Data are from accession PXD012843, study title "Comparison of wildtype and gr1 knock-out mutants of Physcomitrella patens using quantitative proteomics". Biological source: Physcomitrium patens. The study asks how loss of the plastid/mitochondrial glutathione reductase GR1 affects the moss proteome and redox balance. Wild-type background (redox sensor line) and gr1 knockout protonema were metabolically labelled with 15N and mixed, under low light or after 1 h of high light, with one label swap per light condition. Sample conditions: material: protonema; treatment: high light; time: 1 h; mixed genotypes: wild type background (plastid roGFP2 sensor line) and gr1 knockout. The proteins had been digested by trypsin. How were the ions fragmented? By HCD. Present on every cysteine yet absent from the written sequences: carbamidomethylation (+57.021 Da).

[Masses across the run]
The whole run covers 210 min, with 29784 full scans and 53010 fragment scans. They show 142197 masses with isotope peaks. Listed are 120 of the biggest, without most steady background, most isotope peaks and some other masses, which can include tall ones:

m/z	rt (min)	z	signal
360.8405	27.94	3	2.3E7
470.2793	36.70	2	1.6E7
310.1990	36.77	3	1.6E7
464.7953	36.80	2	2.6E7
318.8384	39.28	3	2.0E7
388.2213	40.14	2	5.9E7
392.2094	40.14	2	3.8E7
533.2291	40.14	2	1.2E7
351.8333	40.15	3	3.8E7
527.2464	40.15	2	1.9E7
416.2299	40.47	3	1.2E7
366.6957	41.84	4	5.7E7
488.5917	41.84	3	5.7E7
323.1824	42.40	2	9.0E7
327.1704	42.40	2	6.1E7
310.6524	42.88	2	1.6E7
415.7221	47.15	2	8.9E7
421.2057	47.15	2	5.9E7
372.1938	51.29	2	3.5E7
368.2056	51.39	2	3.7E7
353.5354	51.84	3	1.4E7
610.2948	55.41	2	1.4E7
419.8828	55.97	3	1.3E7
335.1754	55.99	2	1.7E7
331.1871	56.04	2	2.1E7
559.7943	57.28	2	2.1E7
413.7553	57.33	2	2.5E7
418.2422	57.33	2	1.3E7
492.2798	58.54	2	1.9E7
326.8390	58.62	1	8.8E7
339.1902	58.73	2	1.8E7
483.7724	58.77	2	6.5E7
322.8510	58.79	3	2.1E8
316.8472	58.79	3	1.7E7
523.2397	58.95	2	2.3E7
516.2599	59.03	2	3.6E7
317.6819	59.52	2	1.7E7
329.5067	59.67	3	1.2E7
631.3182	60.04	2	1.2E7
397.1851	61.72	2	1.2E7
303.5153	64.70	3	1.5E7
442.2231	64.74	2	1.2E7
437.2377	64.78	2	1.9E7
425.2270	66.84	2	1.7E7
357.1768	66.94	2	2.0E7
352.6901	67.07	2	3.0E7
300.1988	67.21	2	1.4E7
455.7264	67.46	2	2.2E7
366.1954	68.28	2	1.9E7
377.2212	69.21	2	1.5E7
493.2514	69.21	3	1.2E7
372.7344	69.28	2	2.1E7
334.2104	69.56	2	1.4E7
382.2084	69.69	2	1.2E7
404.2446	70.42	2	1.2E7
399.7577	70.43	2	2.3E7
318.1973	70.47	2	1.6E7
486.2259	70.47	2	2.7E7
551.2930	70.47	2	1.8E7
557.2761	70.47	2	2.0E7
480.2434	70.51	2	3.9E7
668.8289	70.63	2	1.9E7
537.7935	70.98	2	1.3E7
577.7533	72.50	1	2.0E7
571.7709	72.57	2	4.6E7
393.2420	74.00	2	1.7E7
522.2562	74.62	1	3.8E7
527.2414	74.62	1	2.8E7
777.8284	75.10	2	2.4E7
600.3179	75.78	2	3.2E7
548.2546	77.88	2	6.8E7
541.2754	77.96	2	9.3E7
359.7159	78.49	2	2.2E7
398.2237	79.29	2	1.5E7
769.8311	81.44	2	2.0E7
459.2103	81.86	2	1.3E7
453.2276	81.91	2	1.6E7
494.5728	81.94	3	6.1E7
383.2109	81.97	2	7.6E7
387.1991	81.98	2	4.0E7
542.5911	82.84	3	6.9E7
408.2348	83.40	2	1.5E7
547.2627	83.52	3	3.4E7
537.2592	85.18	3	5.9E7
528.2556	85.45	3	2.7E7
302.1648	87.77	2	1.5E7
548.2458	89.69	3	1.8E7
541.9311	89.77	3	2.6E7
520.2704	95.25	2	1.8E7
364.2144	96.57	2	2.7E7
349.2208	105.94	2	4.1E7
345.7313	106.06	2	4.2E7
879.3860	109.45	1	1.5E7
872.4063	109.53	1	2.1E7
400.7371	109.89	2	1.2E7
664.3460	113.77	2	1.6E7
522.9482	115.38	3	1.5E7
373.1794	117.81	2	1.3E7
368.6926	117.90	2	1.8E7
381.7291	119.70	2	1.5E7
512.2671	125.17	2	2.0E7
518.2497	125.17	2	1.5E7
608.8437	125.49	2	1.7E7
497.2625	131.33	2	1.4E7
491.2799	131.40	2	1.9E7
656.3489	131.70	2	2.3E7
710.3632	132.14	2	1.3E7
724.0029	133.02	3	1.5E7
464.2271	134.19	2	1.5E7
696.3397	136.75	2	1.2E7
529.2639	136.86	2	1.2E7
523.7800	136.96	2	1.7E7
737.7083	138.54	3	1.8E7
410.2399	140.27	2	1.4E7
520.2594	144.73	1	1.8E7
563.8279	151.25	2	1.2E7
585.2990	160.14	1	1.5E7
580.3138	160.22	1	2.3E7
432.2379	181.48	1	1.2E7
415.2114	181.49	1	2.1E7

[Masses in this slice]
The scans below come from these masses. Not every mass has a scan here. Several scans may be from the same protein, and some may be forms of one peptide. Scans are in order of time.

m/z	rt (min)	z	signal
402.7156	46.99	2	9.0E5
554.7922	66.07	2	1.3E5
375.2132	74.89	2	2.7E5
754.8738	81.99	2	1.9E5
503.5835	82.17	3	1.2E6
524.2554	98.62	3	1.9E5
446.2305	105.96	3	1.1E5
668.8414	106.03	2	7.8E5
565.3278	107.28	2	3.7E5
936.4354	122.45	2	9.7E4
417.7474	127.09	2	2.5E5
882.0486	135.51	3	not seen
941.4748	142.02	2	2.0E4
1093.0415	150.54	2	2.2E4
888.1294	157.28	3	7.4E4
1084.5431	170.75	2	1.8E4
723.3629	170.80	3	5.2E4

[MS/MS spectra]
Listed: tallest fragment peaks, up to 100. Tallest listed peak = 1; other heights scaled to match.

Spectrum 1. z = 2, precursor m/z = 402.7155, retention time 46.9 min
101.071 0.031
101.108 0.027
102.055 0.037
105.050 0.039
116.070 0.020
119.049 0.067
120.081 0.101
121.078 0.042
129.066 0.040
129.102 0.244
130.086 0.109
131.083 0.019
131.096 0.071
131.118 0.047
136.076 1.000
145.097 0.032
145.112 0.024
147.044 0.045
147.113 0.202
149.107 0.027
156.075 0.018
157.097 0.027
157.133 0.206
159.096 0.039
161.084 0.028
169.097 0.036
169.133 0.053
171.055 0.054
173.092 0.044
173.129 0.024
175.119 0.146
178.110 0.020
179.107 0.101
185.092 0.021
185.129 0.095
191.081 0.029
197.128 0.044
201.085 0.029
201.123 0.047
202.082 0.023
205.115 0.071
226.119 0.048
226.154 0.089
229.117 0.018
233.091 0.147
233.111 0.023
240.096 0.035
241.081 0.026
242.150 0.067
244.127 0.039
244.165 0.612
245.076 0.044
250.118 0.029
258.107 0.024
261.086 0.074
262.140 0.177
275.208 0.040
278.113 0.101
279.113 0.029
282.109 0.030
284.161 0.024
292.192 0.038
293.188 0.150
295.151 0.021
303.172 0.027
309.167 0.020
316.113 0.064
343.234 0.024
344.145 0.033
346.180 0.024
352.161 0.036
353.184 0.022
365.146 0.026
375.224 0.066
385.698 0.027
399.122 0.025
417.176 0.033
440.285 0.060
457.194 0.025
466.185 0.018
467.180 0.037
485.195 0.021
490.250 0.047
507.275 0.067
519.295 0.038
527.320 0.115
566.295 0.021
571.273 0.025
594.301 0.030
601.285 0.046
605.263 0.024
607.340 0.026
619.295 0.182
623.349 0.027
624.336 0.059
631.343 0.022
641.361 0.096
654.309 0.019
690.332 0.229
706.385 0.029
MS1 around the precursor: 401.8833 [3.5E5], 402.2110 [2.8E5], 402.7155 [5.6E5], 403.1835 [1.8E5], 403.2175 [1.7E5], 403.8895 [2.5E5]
Assignment: YNSPVPK
Confidence: 99%
Other candidates: -
What each peak is: 101.108 (imm. K); 129.102 (y1-H2O); 130.086 (y1-NH3); 136.076 (imm. Y); 147.113 (y1); 226.154 (y2-H2O); 244.165 (y2); 250.118 (a2); 261.086 (b2-NH3); 278.113 (b2); 284.161 (internal SPV); 343.234 (y3); 365.146 (b3); 440.285 (y4); 527.320 (y5); 623.349 (y6-H2O); 624.336 (y6-NH3); 641.361 (y6)

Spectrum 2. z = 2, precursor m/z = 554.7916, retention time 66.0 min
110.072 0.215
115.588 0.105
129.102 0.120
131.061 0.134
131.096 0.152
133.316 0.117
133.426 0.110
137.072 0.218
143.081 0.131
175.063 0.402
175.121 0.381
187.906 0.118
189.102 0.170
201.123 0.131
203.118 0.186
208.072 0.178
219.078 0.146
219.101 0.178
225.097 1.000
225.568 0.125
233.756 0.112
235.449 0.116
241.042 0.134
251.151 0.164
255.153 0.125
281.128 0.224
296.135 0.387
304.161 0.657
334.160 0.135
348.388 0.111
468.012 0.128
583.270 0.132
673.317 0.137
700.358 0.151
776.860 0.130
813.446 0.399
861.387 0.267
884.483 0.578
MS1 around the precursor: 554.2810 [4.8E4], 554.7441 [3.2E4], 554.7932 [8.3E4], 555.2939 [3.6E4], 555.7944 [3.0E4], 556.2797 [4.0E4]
Assignment: SHALALPDER
Confidence: 99%
Other candidates: -
What each peak is: 110.072 (imm. H); 175.121 (y1); 225.097 (b2); 296.135 (b3); 304.161 (y2); 700.358 (y6); 813.446 (y7); 884.483 (y8)

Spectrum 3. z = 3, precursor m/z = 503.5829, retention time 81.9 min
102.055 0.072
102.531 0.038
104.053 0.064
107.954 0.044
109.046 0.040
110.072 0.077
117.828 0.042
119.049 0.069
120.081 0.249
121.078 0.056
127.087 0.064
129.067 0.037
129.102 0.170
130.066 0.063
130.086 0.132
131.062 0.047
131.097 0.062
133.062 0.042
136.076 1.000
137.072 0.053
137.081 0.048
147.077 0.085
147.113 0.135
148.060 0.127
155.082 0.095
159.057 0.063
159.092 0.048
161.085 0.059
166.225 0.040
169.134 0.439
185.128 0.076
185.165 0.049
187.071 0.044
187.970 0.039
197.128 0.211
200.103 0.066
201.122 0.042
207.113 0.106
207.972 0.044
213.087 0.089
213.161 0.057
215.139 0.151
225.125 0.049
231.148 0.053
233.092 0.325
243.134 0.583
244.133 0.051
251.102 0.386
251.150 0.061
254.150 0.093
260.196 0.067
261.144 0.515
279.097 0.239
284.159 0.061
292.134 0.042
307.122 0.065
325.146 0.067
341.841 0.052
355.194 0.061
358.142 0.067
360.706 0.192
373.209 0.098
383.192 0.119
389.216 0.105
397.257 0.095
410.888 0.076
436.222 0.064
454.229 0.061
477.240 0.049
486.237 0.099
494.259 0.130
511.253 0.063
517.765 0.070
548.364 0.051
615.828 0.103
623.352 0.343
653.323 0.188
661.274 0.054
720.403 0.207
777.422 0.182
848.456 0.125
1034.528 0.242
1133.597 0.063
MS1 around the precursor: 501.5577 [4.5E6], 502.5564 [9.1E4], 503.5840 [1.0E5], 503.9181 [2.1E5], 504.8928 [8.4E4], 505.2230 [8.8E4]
Assignment: YDPVGEAGPPEHIK
Confidence: 99%
Other candidates: -
What each peak is: 102.055 (imm. E); 110.072 (imm. H); 129.102 (y1-H2O); 130.086 (y1-NH3); 136.076 (imm. Y); 137.081 (imm. Y iso1); 147.113 (y1); 251.102 (a2); 254.150 (internal PVG); 260.196 (y2); 279.097 (b2); 358.142 (b3-H2O); 360.706 (y6++); 383.192 (internal PVGE); 389.216 (y7++); 397.257 (y3); 410.888 (y12+++); 454.229 (internal PVGEA); 511.253 (internal PVGEAG); 517.765 (y10++); 615.828 (y12++); 623.352 (y5); 661.274 (b6); 720.403 (y6); 777.422 (y7); 848.456 (y8); 1034.528 (y10); 1133.597 (y11)

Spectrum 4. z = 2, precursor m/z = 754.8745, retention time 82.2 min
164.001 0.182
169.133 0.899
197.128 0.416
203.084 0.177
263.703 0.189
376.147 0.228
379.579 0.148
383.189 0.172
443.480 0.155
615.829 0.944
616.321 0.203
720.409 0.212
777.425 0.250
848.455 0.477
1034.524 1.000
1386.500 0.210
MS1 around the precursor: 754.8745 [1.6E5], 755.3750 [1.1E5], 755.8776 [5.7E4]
The same neutral mass as scan 3, at another charge and at about the same time. Recurring here: that scan's y6, y7, y8, y10 and y12++.
Assignment: YDPVGEAGPPEHIK
Confidence: 90%
Other candidates: -
What each peak is: 169.133 (internal PV-CO); 197.128 (internal PV); 376.147 (b3); 615.829 (y12++); 720.409 (y6); 777.425 (y7); 848.455 (y8); 1034.524 (y10)

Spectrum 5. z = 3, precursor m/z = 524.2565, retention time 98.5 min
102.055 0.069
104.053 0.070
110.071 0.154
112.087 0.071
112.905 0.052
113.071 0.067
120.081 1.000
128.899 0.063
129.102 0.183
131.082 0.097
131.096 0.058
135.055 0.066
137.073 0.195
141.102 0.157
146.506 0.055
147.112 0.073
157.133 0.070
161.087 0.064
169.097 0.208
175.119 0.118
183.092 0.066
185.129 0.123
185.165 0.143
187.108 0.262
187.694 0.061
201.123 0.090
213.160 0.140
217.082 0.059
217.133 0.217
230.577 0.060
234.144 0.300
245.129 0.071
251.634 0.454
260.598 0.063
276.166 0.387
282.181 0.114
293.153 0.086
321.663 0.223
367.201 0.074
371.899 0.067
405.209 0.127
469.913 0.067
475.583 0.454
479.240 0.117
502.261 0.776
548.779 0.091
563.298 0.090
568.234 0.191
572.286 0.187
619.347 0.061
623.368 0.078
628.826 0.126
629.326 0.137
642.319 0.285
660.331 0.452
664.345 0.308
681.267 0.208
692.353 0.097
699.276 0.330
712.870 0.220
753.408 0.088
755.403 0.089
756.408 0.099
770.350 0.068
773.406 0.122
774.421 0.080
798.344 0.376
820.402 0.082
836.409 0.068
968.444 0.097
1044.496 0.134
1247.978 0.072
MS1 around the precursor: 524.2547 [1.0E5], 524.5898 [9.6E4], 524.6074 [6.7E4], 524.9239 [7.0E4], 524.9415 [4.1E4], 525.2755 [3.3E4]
Assignment: DVDHTMVLGTPETR
Confidence: 99%
Other candidates: -
What each peak is: 102.055 (imm. E); 104.053 (imm. M); 110.071 (imm. H); 112.087 (imm. R-NH3); 175.119 (y1); 185.165 (internal VL-CO); 187.108 (a2); 213.160 (internal VL); 251.634 (y4++); 276.166 (y2); 293.153 (y5-H2O++); 321.663 (y6-H2O++); 405.209 (y3); 502.261 (y4); 568.234 (b5); 642.319 (y6-H2O); 660.331 (y6); 681.267 (b6-H2O); 699.276 (b6); 755.403 (y7-H2O); 770.350 (a7); 798.344 (b7); 968.444 (b9)

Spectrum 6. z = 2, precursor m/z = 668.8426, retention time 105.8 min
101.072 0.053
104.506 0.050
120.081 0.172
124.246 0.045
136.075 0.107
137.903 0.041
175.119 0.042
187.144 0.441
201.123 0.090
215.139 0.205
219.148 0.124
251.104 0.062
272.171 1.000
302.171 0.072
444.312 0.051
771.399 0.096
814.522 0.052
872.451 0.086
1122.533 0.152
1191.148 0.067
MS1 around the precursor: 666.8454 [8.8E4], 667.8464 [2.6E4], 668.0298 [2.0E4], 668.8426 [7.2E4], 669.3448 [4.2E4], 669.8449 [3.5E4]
Assignment: TLSYTVVEGDPR
Confidence: 99%
Other candidates: -
What each peak is: 136.075 (imm. Y); 175.119 (y1); 187.144 (a2); 201.123 (internal LS); 215.139 (b2); 251.104 (internal SY); 272.171 (y2); 302.171 (b3); 771.399 (y7); 872.451 (y8); 1122.533 (y10)

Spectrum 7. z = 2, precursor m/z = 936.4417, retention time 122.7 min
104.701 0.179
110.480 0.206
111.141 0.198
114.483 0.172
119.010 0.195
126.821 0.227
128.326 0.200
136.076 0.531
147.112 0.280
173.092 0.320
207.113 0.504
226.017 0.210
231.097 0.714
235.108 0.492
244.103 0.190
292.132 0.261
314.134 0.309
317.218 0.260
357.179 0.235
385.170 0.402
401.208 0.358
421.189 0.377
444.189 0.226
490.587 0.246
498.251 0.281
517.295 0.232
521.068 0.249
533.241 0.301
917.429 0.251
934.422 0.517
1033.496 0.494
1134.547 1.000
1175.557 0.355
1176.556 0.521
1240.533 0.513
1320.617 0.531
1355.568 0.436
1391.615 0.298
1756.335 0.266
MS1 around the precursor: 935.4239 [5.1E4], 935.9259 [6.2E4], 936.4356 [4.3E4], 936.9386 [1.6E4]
Assignment: YAGSTAWTVQECAEAVK as its M+1 isotope
Confidence: 99%
Other candidates: -
What each peak is: 136.076 (imm. Y); 147.112 (y1); 207.113 (a2); 235.108 (b2); 292.132 (b3); 317.218 (y3); 517.295 (y5); 533.241 (b6-H2O); 934.422 (y8); 1033.496 (y9); 1134.547 (y10); 1320.617 (y11)

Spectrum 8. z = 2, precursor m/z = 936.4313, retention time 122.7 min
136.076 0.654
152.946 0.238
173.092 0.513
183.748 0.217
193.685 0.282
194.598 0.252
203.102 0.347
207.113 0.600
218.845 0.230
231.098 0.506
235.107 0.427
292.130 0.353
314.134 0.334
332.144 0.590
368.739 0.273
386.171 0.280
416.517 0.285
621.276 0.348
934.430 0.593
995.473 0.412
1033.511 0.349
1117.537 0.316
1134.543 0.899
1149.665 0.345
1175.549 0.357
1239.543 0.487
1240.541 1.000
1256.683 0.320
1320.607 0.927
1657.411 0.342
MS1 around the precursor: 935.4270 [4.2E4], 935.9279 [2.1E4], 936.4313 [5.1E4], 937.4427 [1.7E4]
Assignment: YAGSTAWTVQECAEAVK as its M+1 isotope
Confidence: 90%
Other candidates: -
What each peak is: 136.076 (imm. Y); 207.113 (a2); 235.107 (b2); 292.130 (b3); 934.430 (y8); 1033.511 (y9); 1117.537 (y10-NH3); 1134.543 (y10); 1320.607 (y11)

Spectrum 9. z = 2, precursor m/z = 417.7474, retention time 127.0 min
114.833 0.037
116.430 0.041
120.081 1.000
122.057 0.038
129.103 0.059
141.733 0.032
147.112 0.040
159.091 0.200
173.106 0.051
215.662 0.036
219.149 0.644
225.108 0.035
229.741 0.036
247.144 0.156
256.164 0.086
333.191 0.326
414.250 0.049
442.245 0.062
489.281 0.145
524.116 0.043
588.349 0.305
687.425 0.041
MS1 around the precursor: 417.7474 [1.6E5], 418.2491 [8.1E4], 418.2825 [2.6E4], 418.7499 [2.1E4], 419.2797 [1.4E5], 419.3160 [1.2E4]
Assignment: FVVGVWK
Confidence: 99%
Other candidates: -
What each peak is: 120.081 (imm. F); 129.103 (y1-H2O); 147.112 (y1); 159.091 (imm. W); 219.149 (a2); 247.144 (b2); 256.164 (internal VVG); 333.191 (y2); 414.250 (y3-H2O); 442.245 (internal VGVW); 489.281 (y4); 588.349 (y5)

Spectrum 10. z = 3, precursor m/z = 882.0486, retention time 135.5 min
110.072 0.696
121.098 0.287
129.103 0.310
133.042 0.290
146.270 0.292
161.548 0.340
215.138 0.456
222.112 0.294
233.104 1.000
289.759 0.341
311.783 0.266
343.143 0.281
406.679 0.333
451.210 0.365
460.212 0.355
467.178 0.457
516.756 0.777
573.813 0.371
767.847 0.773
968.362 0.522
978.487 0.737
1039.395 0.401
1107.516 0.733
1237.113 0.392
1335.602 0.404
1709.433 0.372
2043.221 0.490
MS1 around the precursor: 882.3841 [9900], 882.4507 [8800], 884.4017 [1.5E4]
Assignment: (+42.01)-AHTLSHTELLNCDAADAWECCK
Confidence: 90%
Other candidates: -
What each peak is: 110.072 (imm. H); 129.103 (y1-H2O); 133.042 (imm. C(cam)); 215.138 (internal TL); 233.104 (b2-H2O); 451.210 (b8-H2O++); 460.212 (b8++); 467.178 (y3); 516.756 (b9++); 767.847 (b13++); 968.362 (y7); 1039.395 (y8)

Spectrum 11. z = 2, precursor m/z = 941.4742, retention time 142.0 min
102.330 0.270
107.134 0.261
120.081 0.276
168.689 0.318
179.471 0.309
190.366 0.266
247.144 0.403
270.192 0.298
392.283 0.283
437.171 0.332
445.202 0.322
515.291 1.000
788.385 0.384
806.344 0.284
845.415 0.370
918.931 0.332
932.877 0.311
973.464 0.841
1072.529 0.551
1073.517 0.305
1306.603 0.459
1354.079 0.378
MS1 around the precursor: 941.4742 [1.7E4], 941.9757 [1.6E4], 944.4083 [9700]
Assignment: VFESISFVQGSGEPGSVR
Confidence: 90%
Other candidates: -
What each peak is: 120.081 (imm. F); 247.144 (b2); 445.202 (b4-H2O); 515.291 (y5); 788.385 (y8); 845.415 (y9); 973.464 (y10); 1072.529 (y11)

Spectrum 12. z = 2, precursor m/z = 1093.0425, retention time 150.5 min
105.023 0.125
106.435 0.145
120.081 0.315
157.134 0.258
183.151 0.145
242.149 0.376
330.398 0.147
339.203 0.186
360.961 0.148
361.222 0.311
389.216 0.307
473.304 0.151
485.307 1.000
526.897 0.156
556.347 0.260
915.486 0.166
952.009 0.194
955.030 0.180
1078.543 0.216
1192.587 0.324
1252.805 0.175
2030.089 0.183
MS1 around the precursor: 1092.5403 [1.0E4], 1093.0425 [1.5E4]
Assignment: AIGFIDDM(+15.99)INYSSANAPLQK as its M+1 isotope
Confidence: 90%
Other candidates: -
What each peak is: 120.081 (imm. F); 157.134 (a2); 242.149 (b3); 339.203 (internal PLQ); 361.222 (a4); 389.216 (b4); 485.307 (y4); 556.347 (y5); 915.486 (y9); 1078.543 (y10); 1192.587 (y11)

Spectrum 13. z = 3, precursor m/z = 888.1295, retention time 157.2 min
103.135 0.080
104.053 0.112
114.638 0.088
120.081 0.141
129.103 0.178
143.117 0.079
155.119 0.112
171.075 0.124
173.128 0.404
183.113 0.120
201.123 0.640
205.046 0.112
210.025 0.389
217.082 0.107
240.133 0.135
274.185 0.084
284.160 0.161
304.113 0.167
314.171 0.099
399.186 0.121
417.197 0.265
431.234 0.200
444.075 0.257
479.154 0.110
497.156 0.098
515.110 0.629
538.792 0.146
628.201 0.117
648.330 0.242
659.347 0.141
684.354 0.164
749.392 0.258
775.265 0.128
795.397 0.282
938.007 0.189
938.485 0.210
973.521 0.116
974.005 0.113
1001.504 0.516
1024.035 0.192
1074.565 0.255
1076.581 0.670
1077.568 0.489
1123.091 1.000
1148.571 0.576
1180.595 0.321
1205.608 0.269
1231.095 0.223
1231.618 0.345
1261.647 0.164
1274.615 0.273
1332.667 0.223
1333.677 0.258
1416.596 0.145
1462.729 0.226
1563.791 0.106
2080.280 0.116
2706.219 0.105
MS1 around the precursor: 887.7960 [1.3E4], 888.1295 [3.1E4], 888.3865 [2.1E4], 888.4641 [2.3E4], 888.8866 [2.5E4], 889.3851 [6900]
Assignment: LSTDPTTAAELVEKEPAIFTGSEVR as its M+1 isotope
Confidence: 99%
Other candidates: -
What each peak is: 120.081 (imm. F); 173.128 (a2); 183.113 (b2-H2O); 201.123 (b2); 217.082 (internal TD); 274.185 (y2); 284.160 (b3-H2O); 304.113 (internal STD); 314.171 (internal AEL); 399.186 (b4-H2O); 417.197 (b4); 538.792 (y10++); 648.330 (y6); 795.397 (y7); 938.007 (y17++); 973.521 (y18++); 1024.035 (y19++); 1074.565 (y20++); 1076.581 (y10); 1077.568 (b21-H2O++); 1123.091 (y21++); 1180.595 (y22++); 1205.608 (y11); 1462.729 (y13)

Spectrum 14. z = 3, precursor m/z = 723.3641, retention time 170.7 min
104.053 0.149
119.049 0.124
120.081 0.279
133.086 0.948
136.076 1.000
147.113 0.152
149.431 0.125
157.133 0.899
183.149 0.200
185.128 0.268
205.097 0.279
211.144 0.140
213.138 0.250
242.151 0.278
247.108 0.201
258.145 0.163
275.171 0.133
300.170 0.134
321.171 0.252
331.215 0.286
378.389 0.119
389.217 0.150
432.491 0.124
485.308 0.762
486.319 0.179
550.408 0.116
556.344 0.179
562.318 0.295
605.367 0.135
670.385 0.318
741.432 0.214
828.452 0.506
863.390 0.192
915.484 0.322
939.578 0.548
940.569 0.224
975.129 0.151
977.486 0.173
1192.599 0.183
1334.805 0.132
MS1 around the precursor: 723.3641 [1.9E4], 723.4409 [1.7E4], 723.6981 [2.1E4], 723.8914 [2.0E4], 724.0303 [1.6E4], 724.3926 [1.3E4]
Assignment: AIGFIDDMINYSSANAPLQK
Confidence: 99%
Other candidates: -
What each peak is: 104.053 (imm. M); 120.081 (imm. F); 136.076 (imm. Y); 147.113 (y1); 157.133 (a2); 183.149 (internal PL-CO); 185.128 (b2); 205.097 (internal GF); 211.144 (internal PL); 242.151 (b3); 258.145 (y2-NH3); 275.171 (y2); 389.217 (b4); 485.308 (y4); 556.344 (y5); 670.385 (y6); 741.432 (y7); 828.452 (y8); 863.390 (b8); 915.484 (y9); 1192.599 (y11)

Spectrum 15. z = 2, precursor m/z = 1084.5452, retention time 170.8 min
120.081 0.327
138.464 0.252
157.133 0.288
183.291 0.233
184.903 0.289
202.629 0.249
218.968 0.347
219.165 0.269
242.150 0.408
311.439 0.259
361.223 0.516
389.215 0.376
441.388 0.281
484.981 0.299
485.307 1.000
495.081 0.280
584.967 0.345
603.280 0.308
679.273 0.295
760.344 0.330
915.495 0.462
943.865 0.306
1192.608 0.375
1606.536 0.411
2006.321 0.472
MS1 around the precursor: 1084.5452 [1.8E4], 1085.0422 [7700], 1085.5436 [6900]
Same neutral mass as scan 14, at another charge and at about the same time. Shared peaks include that scan's b3, b4, y4, y9 and y11.
Assignment: AIGFIDDMINYSSANAPLQK
Confidence: 90%
Other candidates: -
What each peak is: 120.081 (imm. F); 157.133 (a2); 242.150 (b3); 361.223 (a4); 389.215 (b4); 485.307 (y4); 915.495 (y9); 1192.608 (y11)

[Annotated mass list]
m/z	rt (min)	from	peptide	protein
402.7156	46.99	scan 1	YNSPVPK	mitochondrial processing peptidase (A9SI85)
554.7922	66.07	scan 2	SHALALPDER	mitochondrial processing peptidase (A9SI85)
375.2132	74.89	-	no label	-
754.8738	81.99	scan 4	YDPVGEAGPPEHIK	Intracellular pathogenesis-related protein-like protein (Q9AXI3)
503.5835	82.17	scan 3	YDPVGEAGPPEHIK	Intracellular pathogenesis-related protein-like protein (Q9AXI3)
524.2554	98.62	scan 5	DVDHTMVLGTPETR	mitochondrial processing peptidase (A9SI85)
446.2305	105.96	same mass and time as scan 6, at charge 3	TLSYTVVEGDPR	Intracellular pathogenesis-related protein-like protein (Q9AXI3)
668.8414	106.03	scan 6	TLSYTVVEGDPR	Intracellular pathogenesis-related protein-like protein (Q9AXI3)
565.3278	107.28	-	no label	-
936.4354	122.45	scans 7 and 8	YAGSTAWTVQECAEAVK as its M+1 isotope	enoyl-[acyl-carrier-protein] reductase (NADH) (A0A2K1K2V8)
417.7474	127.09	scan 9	FVVGVWK	Intracellular pathogenesis-related protein-like protein (Q9AXI3)
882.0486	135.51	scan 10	(+42.01)-AHTLSHTELLNCDAADAWECCK	Intracellular pathogenesis-related protein-like protein (Q9AXI3)
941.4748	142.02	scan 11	VFESISFVQGSGEPGSVR	Intracellular pathogenesis-related protein-like protein (Q9AXI3)
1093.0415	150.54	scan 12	AIGFIDDM(+15.99)INYSSANAPLQK as its M+1 isotope	enoyl-[acyl-carrier-protein] reductase (NADH) (A0A2K1K2V8)
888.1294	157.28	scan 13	LSTDPTTAAELVEKEPAIFTGSEVR as its M+1 isotope	mitochondrial processing peptidase (A9SI85)
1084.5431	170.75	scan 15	AIGFIDDMINYSSANAPLQK	enoyl-[acyl-carrier-protein] reductase (NADH) (A0A2K1K2V8)
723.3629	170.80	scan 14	AIGFIDDMINYSSANAPLQK	enoyl-[acyl-carrier-protein] reductase (NADH) (A0A2K1K2V8)

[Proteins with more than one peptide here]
- Scans 1, 2, 5 and 13: 4 peptides of mitochondrial processing peptidase (LOC112293601, A9SI85). These scans cover residues 30-39, 43-63 and 268-292 of its 496 residues.
- Scans 3, 4, 6, 9, 10 and 11: 5 peptides of Intracellular pathogenesis-related protein-like protein (LOC112278875, Q9AXI3). These scans cover residues 2-23, 80-91, 117-130, 181-198 and 276-282 of its 290 residues.
- Scans 7, 8, 12, 14 and 15: 2 peptides of enoyl-[acyl-carrier-protein] reductase (NADH) (LOC112287039, A0A2K1K2V8). These scans cover residues 185-201 and 320-339 of its 393 residues.